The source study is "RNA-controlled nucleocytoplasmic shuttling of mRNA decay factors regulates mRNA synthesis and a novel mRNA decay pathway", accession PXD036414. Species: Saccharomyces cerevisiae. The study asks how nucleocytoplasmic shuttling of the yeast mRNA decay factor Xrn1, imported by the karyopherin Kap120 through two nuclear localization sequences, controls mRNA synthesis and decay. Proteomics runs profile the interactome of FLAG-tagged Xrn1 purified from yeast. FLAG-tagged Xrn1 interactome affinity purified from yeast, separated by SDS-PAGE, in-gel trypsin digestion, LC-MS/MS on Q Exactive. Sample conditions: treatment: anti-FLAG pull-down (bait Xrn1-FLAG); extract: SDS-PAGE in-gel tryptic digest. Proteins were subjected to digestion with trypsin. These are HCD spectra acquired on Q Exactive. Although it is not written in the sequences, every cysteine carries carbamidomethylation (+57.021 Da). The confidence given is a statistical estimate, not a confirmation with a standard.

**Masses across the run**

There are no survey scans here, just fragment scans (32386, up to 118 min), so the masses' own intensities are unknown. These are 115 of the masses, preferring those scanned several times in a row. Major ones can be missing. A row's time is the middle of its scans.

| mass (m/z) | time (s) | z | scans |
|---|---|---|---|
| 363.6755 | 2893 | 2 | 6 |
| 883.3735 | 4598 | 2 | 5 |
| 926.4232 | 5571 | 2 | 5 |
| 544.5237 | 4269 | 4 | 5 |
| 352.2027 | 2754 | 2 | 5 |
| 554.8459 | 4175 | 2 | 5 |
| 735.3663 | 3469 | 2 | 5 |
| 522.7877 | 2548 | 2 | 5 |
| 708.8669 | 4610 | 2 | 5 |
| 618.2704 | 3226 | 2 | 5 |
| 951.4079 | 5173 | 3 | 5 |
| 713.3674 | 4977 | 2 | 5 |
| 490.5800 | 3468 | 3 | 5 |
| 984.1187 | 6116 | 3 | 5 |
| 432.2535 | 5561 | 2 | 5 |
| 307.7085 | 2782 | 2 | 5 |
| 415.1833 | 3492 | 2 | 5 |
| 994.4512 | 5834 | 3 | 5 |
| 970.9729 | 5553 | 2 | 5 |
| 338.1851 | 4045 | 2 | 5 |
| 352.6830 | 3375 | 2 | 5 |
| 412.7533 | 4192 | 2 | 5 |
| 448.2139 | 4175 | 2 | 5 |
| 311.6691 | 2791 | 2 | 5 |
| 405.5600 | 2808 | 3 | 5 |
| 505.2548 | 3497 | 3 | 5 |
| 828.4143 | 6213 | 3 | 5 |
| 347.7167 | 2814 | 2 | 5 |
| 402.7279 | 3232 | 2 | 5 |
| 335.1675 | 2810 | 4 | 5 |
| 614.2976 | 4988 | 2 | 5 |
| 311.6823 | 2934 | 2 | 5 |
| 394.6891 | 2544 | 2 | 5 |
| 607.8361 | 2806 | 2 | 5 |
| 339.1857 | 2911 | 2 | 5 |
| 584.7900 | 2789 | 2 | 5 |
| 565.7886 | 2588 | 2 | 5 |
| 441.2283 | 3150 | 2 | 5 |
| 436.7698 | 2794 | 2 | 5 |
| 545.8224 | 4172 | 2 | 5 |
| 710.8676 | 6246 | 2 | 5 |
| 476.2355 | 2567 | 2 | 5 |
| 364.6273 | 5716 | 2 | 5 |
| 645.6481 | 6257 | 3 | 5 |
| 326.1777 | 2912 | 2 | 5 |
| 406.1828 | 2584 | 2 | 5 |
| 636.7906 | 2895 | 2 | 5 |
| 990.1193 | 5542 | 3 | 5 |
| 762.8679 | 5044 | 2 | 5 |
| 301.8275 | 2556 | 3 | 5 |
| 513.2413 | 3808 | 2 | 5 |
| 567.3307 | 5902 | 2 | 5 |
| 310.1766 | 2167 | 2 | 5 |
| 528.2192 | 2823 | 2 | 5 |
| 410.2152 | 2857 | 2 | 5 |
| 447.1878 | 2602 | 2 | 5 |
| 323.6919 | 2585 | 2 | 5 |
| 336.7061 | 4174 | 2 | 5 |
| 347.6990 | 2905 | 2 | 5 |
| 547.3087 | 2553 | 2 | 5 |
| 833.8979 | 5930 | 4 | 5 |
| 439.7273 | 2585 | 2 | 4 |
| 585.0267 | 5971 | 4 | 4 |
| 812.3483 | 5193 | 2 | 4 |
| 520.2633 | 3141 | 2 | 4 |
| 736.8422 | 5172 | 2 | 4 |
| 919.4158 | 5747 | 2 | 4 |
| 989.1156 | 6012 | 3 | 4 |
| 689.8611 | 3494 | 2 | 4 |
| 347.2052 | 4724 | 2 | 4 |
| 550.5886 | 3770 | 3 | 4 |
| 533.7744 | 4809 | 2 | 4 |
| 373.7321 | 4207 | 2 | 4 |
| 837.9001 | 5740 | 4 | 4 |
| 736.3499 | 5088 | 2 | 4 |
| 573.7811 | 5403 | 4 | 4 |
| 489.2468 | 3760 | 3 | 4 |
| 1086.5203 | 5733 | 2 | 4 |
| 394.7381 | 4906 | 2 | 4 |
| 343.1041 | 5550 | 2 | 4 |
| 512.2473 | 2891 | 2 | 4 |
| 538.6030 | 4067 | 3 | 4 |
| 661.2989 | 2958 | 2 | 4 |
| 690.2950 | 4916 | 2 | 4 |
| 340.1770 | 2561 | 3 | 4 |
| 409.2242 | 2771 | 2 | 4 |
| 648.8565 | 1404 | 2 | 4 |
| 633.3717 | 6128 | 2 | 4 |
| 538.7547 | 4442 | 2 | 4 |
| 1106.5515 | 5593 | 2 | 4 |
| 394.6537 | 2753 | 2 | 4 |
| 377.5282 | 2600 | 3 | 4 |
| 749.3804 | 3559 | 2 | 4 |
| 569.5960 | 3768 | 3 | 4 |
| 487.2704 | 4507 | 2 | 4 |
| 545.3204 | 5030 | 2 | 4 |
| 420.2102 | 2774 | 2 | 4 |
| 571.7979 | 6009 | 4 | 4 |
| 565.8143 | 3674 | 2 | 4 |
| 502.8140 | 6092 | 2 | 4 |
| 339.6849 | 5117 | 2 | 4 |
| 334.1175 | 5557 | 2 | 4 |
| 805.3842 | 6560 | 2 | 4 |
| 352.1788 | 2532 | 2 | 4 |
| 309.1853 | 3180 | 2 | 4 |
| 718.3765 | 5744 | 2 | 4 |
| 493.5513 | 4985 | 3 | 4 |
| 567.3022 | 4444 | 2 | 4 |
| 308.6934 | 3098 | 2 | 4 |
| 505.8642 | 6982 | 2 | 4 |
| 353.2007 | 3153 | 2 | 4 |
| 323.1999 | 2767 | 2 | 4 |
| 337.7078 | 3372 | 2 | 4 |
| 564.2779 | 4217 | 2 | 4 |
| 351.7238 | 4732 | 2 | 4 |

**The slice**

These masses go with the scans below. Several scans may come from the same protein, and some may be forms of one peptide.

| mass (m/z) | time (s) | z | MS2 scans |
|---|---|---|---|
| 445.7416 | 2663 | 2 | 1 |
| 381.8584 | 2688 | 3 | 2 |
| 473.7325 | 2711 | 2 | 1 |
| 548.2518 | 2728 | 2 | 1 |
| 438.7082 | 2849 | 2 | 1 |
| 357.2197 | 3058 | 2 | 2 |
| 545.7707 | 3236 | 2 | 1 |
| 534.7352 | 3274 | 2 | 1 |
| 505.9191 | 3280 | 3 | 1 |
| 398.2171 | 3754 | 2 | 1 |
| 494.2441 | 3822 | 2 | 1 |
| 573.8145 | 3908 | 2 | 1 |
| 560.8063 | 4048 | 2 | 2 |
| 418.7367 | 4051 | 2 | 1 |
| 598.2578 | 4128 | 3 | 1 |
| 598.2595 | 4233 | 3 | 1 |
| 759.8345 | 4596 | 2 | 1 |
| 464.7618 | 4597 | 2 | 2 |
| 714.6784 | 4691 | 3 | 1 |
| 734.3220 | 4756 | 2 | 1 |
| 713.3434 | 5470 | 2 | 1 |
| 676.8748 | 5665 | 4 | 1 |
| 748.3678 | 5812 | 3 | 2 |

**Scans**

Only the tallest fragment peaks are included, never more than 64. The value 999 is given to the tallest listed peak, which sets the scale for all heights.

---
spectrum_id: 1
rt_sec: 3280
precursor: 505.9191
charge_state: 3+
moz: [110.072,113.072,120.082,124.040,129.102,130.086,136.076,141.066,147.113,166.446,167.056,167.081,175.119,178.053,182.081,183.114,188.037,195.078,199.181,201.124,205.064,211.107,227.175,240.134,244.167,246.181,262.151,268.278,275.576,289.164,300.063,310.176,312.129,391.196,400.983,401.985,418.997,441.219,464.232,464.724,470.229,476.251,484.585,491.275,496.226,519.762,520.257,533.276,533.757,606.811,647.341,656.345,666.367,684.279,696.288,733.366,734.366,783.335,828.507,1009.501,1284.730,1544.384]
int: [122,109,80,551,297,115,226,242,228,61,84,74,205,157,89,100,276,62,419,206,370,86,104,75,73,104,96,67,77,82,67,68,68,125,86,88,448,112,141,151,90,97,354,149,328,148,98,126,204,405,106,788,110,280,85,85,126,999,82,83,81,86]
Likeliest peptide: GM[Oxidation]VFNREPEGHVK
Posterior probability: 99%
Other possibilities: none close
Source protein: T-complex protein 1 subunit theta (CCT8, P47079)
Peaks accounted for: {"H immonium": 110.072, "F immonium": 120.082, "y1-H2O": 129.102, "y1-NH3": 130.086, "b2-CH4SO": 141.066, "y1": 147.113, "b2": 205.064, "b3-CH4SO": 240.134, "y2": 246.181, "y8^2": 476.251, "parent-CH4SO^3": 484.585, "y9^2": 533.276, "y10^2": 606.811, "y11-H2O^2": 647.341, "y11^2": 656.345}

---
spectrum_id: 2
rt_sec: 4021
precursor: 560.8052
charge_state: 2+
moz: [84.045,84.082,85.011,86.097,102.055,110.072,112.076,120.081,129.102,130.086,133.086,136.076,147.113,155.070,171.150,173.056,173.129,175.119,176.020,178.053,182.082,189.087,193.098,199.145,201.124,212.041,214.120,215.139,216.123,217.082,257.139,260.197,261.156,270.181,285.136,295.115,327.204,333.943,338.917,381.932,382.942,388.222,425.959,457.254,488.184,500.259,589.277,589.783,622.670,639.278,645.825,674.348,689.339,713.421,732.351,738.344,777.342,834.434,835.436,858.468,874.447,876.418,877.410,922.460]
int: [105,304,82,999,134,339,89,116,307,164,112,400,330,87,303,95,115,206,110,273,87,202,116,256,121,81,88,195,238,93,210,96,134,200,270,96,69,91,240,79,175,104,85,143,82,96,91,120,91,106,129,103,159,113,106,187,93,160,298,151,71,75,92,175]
Likeliest peptide: VVAIVESTM[Oxidation]R
Posterior probability: 70%
Other possibilities: none close
Source protein: Acetyl-CoA hydrolase (ACH1, P32316), if the peptide is right
Peaks accounted for: {"E-H2O immonium": 84.045, "L/I immonium": 86.097, "E immonium": 102.055, "a2": 171.150, "y1": 175.119, "b2": 199.145, "b3": 270.181, "y5": 639.278, "y6-CH4SO": 674.348, "y6": 738.344, "y8-CH4SO": 858.468, "y8": 922.460}

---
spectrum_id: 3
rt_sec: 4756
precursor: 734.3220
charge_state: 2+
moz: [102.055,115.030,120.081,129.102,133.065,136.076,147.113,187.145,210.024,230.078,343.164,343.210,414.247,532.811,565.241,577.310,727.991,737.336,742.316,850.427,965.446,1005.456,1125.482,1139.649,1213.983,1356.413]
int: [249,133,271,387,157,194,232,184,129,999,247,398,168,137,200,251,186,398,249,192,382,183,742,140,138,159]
Likeliest peptide: DNICDLCYAPAR
Posterior probability: 99%
Other possibilities: none close
Source protein: Phosphoribosylaminoimidazole carboxylase (ADE2, P21264)
Peaks accounted for: {"Y immonium": 136.076, "b2": 230.078, "b3": 343.164, "y3": 343.210, "y4": 414.247, "y5": 577.310, "y6": 737.336, "y7": 850.427, "y8": 965.446, "y9": 1125.482}

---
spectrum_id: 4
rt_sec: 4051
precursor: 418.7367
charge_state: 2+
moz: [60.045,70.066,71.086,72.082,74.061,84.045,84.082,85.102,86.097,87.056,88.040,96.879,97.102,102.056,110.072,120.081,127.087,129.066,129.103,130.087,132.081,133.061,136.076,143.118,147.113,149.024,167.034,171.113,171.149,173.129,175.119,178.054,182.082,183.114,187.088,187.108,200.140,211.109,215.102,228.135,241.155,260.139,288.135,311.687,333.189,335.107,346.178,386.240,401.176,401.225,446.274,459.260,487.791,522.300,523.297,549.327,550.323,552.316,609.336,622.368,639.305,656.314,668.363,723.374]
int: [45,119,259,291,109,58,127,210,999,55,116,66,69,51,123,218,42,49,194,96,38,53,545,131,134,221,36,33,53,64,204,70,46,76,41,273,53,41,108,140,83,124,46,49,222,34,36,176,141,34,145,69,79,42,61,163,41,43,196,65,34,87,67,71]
Likeliest peptide: LNYITGR
Posterior probability: 95%
Other possibilities: none close
Source protein: Phosphoribosylaminoimidazole carboxylase (ADE2, P21264)
Peaks accounted for: {"T immonium": 74.061, "L/I immonium": 86.097, "N immonium": 87.056, "Y immonium": 136.076, "y1": 175.119, "a2": 200.140, "b2-NH3": 211.109, "b2": 228.135, "y3": 333.189, "y4": 446.274, "y5": 609.336, "y6": 723.374}

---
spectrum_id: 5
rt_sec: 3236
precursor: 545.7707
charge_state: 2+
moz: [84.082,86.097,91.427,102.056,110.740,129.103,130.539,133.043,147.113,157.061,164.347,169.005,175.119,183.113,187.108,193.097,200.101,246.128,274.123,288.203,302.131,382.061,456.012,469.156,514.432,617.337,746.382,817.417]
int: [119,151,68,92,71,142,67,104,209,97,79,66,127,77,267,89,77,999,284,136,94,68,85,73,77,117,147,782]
Likeliest peptide: CIAENTQVR
Posterior probability: 99%
Other possibilities: none close
Source protein: Ran GTPase-activating protein 1 (RNA1, P11745)
Peaks accounted for: {"L/I immonium": 86.097, "E immonium": 102.056, "a1": 133.043, "y1": 175.119, "a2": 246.128, "b2": 274.123, "y5": 617.337, "y6": 746.382, "y7": 817.417}

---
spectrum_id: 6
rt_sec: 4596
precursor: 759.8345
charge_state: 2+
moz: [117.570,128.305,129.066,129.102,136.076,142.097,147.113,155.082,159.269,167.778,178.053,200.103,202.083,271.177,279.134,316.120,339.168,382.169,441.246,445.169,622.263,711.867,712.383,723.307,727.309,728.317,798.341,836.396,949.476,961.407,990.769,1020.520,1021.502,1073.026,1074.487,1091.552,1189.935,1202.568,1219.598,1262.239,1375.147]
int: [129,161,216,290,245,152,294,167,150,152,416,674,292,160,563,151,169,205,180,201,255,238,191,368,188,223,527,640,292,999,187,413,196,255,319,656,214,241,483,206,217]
Likeliest peptide: NSDQLYASCADFK
Posterior probability: 99%
Other possibilities: none close
Source protein: Ribosomal RNA-processing protein 9 (RRP9, Q06506)
Peaks accounted for: {"y1-H2O": 129.102, "Y immonium": 136.076, "y1": 147.113, "b2": 202.083, "b4": 445.169, "y5-H2O": 622.263, "y6": 727.309, "y7": 798.341, "y8": 961.407, "y9": 1074.487, "y10": 1202.568}

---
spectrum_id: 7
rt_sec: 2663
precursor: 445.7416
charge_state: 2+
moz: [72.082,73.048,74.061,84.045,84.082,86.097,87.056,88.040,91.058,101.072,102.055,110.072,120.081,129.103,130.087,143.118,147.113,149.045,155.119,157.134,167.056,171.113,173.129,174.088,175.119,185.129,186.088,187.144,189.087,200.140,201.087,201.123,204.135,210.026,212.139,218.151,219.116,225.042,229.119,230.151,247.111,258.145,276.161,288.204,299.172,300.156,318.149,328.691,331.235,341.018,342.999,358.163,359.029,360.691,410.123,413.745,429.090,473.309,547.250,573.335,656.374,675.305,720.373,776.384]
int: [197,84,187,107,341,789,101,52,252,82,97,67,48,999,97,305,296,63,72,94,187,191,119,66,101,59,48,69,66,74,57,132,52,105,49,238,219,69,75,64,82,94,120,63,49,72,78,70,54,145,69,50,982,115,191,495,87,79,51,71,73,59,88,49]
Likeliest peptide: GLM[Oxidation]KPSGGK
Posterior probability: 98%
Other possibilities: none close
Source protein: T-complex protein 1 subunit theta (CCT8, P47079)
Peaks accounted for: {"K-NH3 immonium": 84.082, "L/I immonium": 86.097, "y1-H2O": 129.103, "y1-NH3": 130.087, "a2": 143.118, "y1": 147.113, "b2": 171.113, "y2": 204.135, "b3": 318.149, "y7-CH4SO^2": 328.691, "y7^2": 360.691, "parent-CH4SO^2": 413.745, "y6": 573.335, "y7-CH4SO": 656.374, "y7": 720.373}

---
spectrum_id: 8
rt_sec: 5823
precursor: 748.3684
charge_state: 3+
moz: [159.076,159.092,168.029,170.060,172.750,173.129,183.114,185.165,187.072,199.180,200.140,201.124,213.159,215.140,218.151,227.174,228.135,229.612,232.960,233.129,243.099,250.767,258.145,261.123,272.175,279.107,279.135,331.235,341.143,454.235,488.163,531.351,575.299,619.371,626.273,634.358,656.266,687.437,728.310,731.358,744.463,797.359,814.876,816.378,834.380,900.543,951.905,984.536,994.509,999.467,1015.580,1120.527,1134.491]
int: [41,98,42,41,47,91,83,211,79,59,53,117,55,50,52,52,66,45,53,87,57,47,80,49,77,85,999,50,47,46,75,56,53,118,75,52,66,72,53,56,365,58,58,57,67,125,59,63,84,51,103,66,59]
Likeliest peptide: DAEGDPNEAVDLDGVGGVSILAK at M+2
Posterior probability: 70%
Other possibilities: DAEGDPN[Deamidated]EAVDLDGVGGVSILAK at M+1, probability 20%
Either deamidation, or the instrument picked a heavier isotope.
Source protein: Mannan polymerase I complex VAN1 subunit (VAN1, P23642)
Fragments explained for the leading candidate: {"a2": 159.076, "b2": 187.072, "y2-H2O": 200.140, "y2-NH3": 201.124, "y2": 218.151, "y3": 331.235, "int PNE": 341.143, "b5": 488.163, "y5": 531.351, "y7": 687.437, "y8": 744.463, "y11": 1015.580}

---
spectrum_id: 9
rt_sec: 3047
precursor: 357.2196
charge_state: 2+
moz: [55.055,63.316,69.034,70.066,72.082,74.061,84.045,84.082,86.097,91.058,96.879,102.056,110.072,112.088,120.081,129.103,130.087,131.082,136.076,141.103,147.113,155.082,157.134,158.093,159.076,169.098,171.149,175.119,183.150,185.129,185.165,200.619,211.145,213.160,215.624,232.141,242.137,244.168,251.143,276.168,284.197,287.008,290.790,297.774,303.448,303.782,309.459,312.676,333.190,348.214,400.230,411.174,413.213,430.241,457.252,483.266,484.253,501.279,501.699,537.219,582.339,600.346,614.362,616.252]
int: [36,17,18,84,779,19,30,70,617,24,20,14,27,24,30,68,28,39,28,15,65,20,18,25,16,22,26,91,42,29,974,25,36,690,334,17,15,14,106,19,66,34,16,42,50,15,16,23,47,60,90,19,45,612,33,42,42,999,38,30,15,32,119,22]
Likeliest peptide: VLAPGTR
Posterior probability: 99%
Other possibilities: none close
Source protein: Aromatic/aminoadipate aminotransferase 1 (ARO8, P53090)
Peaks accounted for: {"P immonium": 70.066, "V immonium": 72.082, "T immonium": 74.061, "L/I immonium": 86.097, "R-NH3 immonium": 112.088, "int GT-CO": 131.082, "int AP-CO": 141.103, "int PG": 155.082, "int LA-CO": 157.134, "y1-NH3": 158.093, "int GT": 159.076, "int AP": 169.098, "y1": 175.119, "int LA": 185.129, "a2": 185.165, "b2": 213.160, "y4^2": 215.624, "y5-H2O^2": 242.137, "y5^2": 251.143, "y2": 276.168, "b3": 284.197, "y3": 333.190, "parent-H2O^2": 348.214, "y4-NH3": 413.213, "y4": 430.241, "y5-H2O": 483.266, "y5-NH3": 484.253, "y5": 501.279, "y6": 614.362}

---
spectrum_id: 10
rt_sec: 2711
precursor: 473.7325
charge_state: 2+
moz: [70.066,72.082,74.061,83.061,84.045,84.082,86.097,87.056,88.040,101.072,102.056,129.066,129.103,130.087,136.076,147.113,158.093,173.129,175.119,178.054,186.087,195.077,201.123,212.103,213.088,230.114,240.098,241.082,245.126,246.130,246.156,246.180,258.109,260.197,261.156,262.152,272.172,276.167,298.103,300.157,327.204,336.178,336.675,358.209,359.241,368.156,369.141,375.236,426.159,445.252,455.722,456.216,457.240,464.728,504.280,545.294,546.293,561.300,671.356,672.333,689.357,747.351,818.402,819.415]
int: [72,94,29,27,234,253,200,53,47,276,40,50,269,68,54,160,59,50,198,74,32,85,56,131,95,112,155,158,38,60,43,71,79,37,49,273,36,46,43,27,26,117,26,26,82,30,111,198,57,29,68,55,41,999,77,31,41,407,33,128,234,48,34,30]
Likeliest peptide: QEQGEISR
Posterior probability: 99%
Other possibilities: none close
Source protein: T-complex protein 1 subunit theta (CCT8, P47079)
Peaks accounted for: {"E-H2O immonium": 84.045, "L/I immonium": 86.097, "a1": 101.072, "E immonium": 102.056, "y1-NH3": 158.093, "int IS-CO": 173.129, "y1": 175.119, "int QG": 186.087, "int IS": 201.123, "a2": 230.114, "b2-H2O": 240.098, "b2-NH3": 241.082, "y2-NH3": 245.126, "b2": 258.109, "y2": 262.152, "int GEI": 300.157, "y6-H2O^2": 336.178, "y3-NH3": 358.209, "b3-H2O": 368.156, "b3-NH3": 369.141, "y3": 375.236, "b4-NH3": 426.159, "parent-H2O^2": 464.728, "y4": 504.280, "y5": 561.300, "y6-NH3": 672.333, "y6": 689.357, "y7": 818.402}

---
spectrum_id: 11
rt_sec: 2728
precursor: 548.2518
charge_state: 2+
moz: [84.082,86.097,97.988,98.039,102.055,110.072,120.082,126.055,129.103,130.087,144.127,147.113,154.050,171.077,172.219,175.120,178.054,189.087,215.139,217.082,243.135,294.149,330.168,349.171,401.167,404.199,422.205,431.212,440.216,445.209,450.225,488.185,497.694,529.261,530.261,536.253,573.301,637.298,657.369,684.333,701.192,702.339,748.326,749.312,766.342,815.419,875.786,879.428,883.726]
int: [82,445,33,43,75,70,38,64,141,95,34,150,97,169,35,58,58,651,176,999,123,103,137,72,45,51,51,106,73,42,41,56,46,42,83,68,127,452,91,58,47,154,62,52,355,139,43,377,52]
Likeliest peptide: SELETNQM[Oxidation]K
Posterior probability: 99%
Other possibilities: none close
Source protein: ABC transporter ATP-binding protein ARB1 (ARB1, P40024)
Peaks accounted for: {"K-NH3 immonium": 84.082, "L/I immonium": 86.097, "E immonium": 102.055, "y1-H2O": 129.103, "y1-NH3": 130.087, "y1": 147.113, "a2": 189.087, "int EL-CO": 215.139, "b2": 217.082, "int EL": 243.135, "y2": 294.149, "b3": 330.168, "y3-H2O": 404.199, "y3": 422.205, "y7-H2O^2": 431.212, "y7^2": 440.216, "y4": 536.253, "y5-CH4SO": 573.301, "y5": 637.298, "y6-CH4SO": 702.339, "y6-H2O": 748.326, "y6-NH3": 749.312, "y6": 766.342, "y7": 879.428}

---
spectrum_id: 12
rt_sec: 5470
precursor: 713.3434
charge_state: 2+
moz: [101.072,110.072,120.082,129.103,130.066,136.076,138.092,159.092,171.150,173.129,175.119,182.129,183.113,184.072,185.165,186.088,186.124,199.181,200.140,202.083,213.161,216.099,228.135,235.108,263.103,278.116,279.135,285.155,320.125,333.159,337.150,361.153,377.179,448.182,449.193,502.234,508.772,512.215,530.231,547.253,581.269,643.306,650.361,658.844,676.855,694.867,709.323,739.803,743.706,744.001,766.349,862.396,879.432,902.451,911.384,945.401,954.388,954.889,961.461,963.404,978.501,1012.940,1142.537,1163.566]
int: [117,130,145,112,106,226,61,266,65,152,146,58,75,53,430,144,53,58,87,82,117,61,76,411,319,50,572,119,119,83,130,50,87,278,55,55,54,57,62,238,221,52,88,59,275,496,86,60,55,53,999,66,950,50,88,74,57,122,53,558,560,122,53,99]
Likeliest peptide: DFGQVIGQGFSDR
Posterior probability: 99%
Other possibilities: none close
Source protein: Mannan polymerase I complex VAN1 subunit (VAN1, P23642)
Peaks accounted for: {"Q immonium": 101.072, "F immonium": 120.082, "y1": 175.119, "int VI-CO": 185.165, "int GQ": 186.088, "int QV-CO": 200.140, "int VI": 213.161, "int QV": 228.135, "a2": 235.108, "b2": 263.103, "int GQV": 285.155, "b3": 320.125, "int FGQ": 333.159, "y3": 377.179, "b4": 448.182, "b5-NH3": 530.231, "b5": 547.253, "y5": 581.269, "b6-NH3": 643.306, "y6": 709.323, "y7": 766.349, "y8": 879.432, "y9": 978.501}

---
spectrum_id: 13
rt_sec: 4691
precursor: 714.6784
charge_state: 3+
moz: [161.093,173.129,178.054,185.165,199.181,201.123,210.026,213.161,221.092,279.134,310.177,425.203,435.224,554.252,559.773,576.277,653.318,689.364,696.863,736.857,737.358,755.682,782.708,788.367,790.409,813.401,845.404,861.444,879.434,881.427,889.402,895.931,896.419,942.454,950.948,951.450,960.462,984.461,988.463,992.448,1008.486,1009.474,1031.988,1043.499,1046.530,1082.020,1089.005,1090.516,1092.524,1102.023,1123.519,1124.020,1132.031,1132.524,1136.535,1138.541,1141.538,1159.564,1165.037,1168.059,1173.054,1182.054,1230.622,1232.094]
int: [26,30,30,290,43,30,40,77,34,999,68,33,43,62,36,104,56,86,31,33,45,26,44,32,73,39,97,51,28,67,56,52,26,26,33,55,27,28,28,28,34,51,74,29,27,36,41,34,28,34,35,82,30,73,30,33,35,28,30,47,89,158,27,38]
Likeliest peptide: YGLTGEGQTVQM[Oxidation]ATLSEGQR
Posterior probability: 90%
Other possibilities: none close
Source protein: ABC transporter ATP-binding protein ARB1 (ARB1, P40024)
Peaks accounted for: {"b2": 221.092, "b4": 435.224, "y10-H2O^2": 559.773, "y5": 576.277, "y6": 689.364, "b8-H2O": 788.367, "y7": 790.409, "y16-H2O^2": 845.404, "y8": 861.444, "b9-H2O": 889.402, "y17-H2O^2": 895.931, "y17-NH3^2": 896.419, "b10-H2O": 988.463, "y9": 1008.486, "y10": 1136.535}

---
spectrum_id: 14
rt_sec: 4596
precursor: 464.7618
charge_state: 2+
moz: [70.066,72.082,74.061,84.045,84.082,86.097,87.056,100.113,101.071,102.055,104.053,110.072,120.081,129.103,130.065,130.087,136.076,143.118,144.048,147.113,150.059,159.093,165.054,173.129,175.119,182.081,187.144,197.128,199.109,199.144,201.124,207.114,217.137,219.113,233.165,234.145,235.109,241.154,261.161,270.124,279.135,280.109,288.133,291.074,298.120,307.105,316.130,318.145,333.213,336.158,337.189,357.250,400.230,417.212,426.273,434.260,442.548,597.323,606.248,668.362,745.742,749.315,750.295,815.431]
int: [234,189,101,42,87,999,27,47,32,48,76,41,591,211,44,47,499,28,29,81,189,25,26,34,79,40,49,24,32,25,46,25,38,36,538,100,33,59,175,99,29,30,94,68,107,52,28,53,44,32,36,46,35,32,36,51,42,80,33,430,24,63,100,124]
Likeliest peptide: LFAYTVSK
Posterior probability: 99%
Other possibilities: none close
Source protein: Ribosomal RNA-processing protein 9 (RRP9, Q06506)
Peaks accounted for: {"V immonium": 72.082, "T immonium": 74.061, "K-NH3 immonium": 84.082, "L/I immonium": 86.097, "F immonium": 120.081, "y1-H2O": 129.103, "y1-NH3": 130.087, "Y immonium": 136.076, "y1": 147.113, "int TV-CO": 173.129, "int TV": 201.124, "int AY-CO": 207.114, "int FA": 219.113, "a2": 233.165, "y2": 234.145, "int AY": 235.109, "b2": 261.161, "int AYT-H2O": 318.145, "y3": 333.213, "int AYT": 336.158, "y4": 434.260, "y5": 597.323, "y6": 668.362, "y7": 815.431}

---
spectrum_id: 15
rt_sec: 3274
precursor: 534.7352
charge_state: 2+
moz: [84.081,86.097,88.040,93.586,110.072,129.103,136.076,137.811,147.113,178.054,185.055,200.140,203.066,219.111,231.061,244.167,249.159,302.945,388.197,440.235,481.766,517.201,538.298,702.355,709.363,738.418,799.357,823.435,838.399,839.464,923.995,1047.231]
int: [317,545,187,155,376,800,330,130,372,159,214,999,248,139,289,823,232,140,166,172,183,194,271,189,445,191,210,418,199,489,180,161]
Likeliest peptide: DDEGNVTYR
Posterior probability: 90%
Other possibilities: none close
Source protein: Nucleolar pre-ribosomal-associated protein 1 (URB1, P34241)
Peaks accounted for: {"a1": 88.040, "Y immonium": 136.076, "a2": 203.066, "b2": 231.061, "y4": 538.298, "y6": 709.363, "y7": 838.399}

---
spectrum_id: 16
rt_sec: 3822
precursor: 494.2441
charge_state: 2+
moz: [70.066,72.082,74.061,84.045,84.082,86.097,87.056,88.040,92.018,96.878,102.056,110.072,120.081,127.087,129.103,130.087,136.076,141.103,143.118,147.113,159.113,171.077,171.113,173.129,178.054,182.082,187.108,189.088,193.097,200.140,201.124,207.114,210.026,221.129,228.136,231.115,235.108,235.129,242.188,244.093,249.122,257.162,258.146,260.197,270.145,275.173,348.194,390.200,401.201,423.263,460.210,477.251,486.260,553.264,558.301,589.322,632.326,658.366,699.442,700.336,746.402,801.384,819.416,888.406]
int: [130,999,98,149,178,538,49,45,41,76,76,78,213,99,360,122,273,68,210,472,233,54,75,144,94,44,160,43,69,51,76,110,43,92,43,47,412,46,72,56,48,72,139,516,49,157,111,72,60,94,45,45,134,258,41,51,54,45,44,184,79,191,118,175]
Likeliest peptide: VSTFYDQK
Posterior probability: 99%
Other possibilities: none close
Source protein: Nucleolar pre-ribosomal-associated protein 1 (URB1, P34241)
Peaks accounted for: {"V immonium": 72.082, "T immonium": 74.061, "Q-NH3 immonium": 84.045, "K-NH3 immonium": 84.082, "D immonium": 88.040, "F immonium": 120.081, "y1-H2O": 129.103, "y1-NH3": 130.087, "Y immonium": 136.076, "y1": 147.113, "a2": 159.113, "int ST-H2O": 171.077, "b2": 187.108, "int ST": 189.088, "int TF-CO": 221.129, "int TF-H2O": 231.115, "int DQ": 244.093, "int TF": 249.122, "y2-H2O": 257.162, "y2-NH3": 258.146, "b3-H2O": 270.145, "y2": 275.173, "y3": 390.200, "y4": 553.264, "y5": 700.336, "y6": 801.384, "y7": 888.406}

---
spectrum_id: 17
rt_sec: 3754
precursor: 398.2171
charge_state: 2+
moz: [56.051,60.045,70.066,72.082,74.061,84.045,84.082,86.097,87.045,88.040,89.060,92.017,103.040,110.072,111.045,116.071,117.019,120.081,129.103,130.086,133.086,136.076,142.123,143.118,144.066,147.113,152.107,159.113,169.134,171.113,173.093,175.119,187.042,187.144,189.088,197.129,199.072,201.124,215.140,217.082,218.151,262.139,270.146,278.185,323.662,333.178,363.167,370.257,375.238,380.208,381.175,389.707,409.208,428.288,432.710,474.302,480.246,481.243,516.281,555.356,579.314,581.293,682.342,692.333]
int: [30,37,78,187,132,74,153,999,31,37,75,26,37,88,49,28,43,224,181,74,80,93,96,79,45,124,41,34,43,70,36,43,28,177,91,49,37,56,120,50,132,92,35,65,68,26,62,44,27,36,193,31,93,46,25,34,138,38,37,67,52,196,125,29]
Likeliest peptide: LTTAFDK
Posterior probability: 99%
Other possibilities: none close
Source protein: Probable intramembrane protease YKL100C (YKL100C, P34248)
Peaks accounted for: {"T immonium": 74.061, "K-NH3 immonium": 84.082, "L/I immonium": 86.097, "D immonium": 88.040, "F immonium": 120.081, "y1-H2O": 129.103, "y1-NH3": 130.086, "y1": 147.113, "int TA": 173.093, "a2": 187.144, "b2-H2O": 197.129, "b2": 215.140, "y2": 262.139, "parent-NH3^2": 389.707, "y3": 409.208, "y4": 480.246, "b5-H2O": 516.281, "y5": 581.293, "y6": 682.342}

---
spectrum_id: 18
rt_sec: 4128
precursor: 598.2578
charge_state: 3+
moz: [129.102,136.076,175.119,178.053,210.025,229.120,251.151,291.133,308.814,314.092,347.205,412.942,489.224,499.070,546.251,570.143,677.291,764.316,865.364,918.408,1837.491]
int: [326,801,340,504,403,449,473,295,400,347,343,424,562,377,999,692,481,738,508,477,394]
Likeliest peptide: ELHQM[Oxidation]CLTSMGPCGR
Posterior probability: 90%
Other possibilities: none close
Source protein: T-complex protein 1 subunit theta (CCT8, P47079)
Peaks accounted for: {"y1": 175.119, "y4": 489.224, "y5": 546.251, "y6": 677.291, "y7": 764.316, "y8": 865.364}

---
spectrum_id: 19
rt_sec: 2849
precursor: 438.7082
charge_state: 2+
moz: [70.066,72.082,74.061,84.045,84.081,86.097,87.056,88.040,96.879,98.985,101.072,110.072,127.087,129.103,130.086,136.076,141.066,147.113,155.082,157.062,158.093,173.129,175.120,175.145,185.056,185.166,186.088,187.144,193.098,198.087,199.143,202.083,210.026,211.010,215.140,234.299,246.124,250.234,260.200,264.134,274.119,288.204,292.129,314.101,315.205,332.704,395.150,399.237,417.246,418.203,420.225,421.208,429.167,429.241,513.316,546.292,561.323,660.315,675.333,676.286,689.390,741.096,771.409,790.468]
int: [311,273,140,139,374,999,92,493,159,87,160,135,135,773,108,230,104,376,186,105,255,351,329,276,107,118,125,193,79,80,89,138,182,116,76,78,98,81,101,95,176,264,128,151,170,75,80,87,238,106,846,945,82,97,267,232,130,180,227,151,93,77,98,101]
Likeliest peptide: SNEEEIR
Posterior probability: 99%
Other possibilities: none close
Source protein: Nucleoside transporter FUN26 (FUN26, P31381)
Peaks accounted for: {"E-H2O immonium": 84.045, "L/I immonium": 86.097, "N immonium": 87.056, "y1-NH3": 158.093, "y1": 175.120, "b2-NH3": 185.056, "b2": 202.083, "y2": 288.204, "b3-NH3": 314.101, "y3-H2O": 399.237, "y3": 417.246, "y4": 546.292, "y5": 675.333}

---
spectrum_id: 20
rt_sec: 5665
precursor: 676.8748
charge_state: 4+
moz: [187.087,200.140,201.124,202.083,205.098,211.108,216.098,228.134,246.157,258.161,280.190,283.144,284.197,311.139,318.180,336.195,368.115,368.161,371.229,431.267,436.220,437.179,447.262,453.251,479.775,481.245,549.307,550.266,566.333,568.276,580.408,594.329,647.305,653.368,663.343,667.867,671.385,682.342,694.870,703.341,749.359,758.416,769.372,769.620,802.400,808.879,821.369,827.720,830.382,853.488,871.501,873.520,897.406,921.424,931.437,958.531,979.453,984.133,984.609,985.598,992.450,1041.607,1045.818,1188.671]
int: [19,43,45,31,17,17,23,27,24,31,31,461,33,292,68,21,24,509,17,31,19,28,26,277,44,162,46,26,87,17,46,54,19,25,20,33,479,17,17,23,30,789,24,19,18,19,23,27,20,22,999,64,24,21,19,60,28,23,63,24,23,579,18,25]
Likeliest peptide: not identified

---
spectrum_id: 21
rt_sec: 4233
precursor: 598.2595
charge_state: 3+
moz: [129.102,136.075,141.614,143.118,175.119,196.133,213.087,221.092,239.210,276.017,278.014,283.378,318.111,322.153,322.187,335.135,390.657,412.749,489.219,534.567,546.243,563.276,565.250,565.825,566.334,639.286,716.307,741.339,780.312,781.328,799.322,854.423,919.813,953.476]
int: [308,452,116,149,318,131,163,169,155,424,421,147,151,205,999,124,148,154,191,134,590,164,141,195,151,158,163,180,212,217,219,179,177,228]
Same precursor as scan 18, but 2 min later. A modification may sit on another residue here, which would move the fragments between the two sites. Shared peaks include scan 18's y1, y4 and y5.
Likeliest peptide: ELHQMCLTSM[Oxidation]GPCGR
Posterior probability: 99%
Other possibilities: none close
Source protein: T-complex protein 1 subunit theta (CCT8, P47079)
Peaks accounted for: {"y1": 175.119, "y7^2": 390.657, "y4": 489.219, "y5": 546.243, "b5": 639.286, "y7": 780.312, "b13^2": 781.328, "b6": 799.322}

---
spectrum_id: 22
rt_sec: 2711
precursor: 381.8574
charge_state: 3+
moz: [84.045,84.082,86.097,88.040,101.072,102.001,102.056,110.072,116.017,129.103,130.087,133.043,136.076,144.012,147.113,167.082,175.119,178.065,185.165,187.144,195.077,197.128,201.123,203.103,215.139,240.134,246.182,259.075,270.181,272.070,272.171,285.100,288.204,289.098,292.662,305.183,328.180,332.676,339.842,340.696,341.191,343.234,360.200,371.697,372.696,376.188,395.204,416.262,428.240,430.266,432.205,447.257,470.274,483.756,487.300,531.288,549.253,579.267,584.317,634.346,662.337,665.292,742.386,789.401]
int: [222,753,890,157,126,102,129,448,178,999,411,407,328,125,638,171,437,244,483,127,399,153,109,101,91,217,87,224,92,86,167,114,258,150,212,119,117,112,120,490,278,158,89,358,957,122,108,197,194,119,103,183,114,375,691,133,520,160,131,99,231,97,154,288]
Likeliest peptide: CQISAHSNVK
Posterior probability: 99%
Other possibilities: none close
Source protein: Translation initiation factor eIF2B subunit gamma (GCD1, P09032)
Peaks accounted for: {"Q-NH3 immonium": 84.045, "K-NH3 immonium": 84.082, "L/I immonium": 86.097, "Q immonium": 101.072, "H immonium": 110.072, "y1-H2O": 129.103, "y1-NH3": 130.087, "a1": 133.043, "y1": 147.113, "y2": 246.182, "b2-NH3": 272.070, "b2": 289.098, "y5^2": 292.662, "y6^2": 328.180, "y7^2": 371.697, "y8^2": 428.240, "y4": 447.257, "y9-NH3^2": 483.756, "y5": 584.317, "y7": 742.386}

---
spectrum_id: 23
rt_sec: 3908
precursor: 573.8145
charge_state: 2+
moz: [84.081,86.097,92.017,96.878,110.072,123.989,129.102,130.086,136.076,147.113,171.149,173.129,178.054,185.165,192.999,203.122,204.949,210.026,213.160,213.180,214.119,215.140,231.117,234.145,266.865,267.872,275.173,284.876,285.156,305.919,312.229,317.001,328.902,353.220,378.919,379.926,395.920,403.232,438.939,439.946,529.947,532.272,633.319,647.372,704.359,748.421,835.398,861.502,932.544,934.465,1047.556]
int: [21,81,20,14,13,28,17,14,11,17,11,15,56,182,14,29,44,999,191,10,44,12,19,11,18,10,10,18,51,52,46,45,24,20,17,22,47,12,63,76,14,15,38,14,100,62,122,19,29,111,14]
Likeliest peptide: VLVMATEQQK
Posterior probability: 99%
Other possibilities: none close
Source protein: T-complex protein 1 subunit theta (CCT8, P47079)
Peaks accounted for: {"K-NH3 immonium": 84.081, "L/I immonium": 86.097, "y1-H2O": 129.102, "y1-NH3": 130.086, "y1": 147.113, "a2": 185.165, "b2": 213.160, "y2": 275.173, "b3": 312.229, "y3": 403.232, "y4": 532.272, "y5": 633.319, "y6": 704.359, "y7": 835.398, "y8": 934.465, "y9": 1047.556}

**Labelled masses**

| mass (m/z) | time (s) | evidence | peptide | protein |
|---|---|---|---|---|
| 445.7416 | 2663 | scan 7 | GLM[Oxidation]KPSGGK | CCT8 |
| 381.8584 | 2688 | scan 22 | CQISAHSNVK | GCD1 |
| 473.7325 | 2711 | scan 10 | QEQGEISR | CCT8 |
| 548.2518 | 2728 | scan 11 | SELETNQM[Oxidation]K | ARB1 |
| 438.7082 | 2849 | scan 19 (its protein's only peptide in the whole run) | SNEEEIR | FUN26 (rests on one peptide) |
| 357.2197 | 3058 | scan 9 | VLAPGTR | ARO8 |
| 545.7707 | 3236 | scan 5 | CIAENTQVR | RNA1 |
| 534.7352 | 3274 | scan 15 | DDEGNVTYR | URB1 |
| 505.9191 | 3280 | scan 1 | GM[Oxidation]VFNREPEGHVK | CCT8 |
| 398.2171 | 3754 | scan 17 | LTTAFDK | YKL100C |
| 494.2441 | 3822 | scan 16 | VSTFYDQK | URB1 |
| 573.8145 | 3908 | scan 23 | VLVMATEQQK | CCT8 |
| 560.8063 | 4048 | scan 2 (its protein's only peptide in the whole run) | VVAIVESTM[Oxidation]R (uncertain) | ACH1, if the peptide is right (rests on one peptide) |
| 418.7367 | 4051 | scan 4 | LNYITGR | ADE2 |
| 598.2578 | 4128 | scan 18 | ELHQM[Oxidation]CLTSMGPCGR | CCT8 |
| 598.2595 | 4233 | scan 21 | ELHQMCLTSM[Oxidation]GPCGR | CCT8 |
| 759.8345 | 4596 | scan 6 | NSDQLYASCADFK | RRP9 |
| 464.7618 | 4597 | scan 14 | LFAYTVSK | RRP9 |
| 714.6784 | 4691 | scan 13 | YGLTGEGQTVQM[Oxidation]ATLSEGQR | ARB1 |
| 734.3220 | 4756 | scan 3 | DNICDLCYAPAR | ADE2 |
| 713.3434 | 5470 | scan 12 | DFGQVIGQGFSDR | VAN1 |
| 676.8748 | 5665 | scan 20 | unknown | - |
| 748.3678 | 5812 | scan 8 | DAEGDPNEAVDLDGVGGVSILAK at M+2 (uncertain) | VAN1 |

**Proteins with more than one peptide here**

- Scans 1, 7, 10, 18, 21 and 23: 5 peptides of T-complex protein 1 subunit theta (CCT8, P47079). These scans cover residues 37-51, 84-93, 225-237, 373-380 and 410-418 of its 568 residues.
- Scans 3 and 4: 2 peptides of Phosphoribosylaminoimidazole carboxylase (ADE2, P21264). These scans cover residues 216-227 and 376-382 of its 571 residues.
- Scans 6 and 14: 2 peptides of Ribosomal RNA-processing protein 9 (RRP9, Q06506). These scans cover residues 185-192 and 291-303 of its 573 residues.
- Scans 8 and 12: 2 peptides of Mannan polymerase I complex VAN1 subunit (VAN1, P23642). These scans cover residues 313-325 and 444-466 of its 535 residues.
- Scans 11 and 13: 2 peptides of ABC transporter ATP-binding protein ARB1 (ARB1, P40024). These scans cover residues 316-324 and 502-521 of its 610 residues.
- Scans 15 and 16: 2 peptides of Nucleolar pre-ribosomal-associated protein 1 (URB1, P34241). These scans cover residues 464-471 and 1440-1448 of its 1764 residues.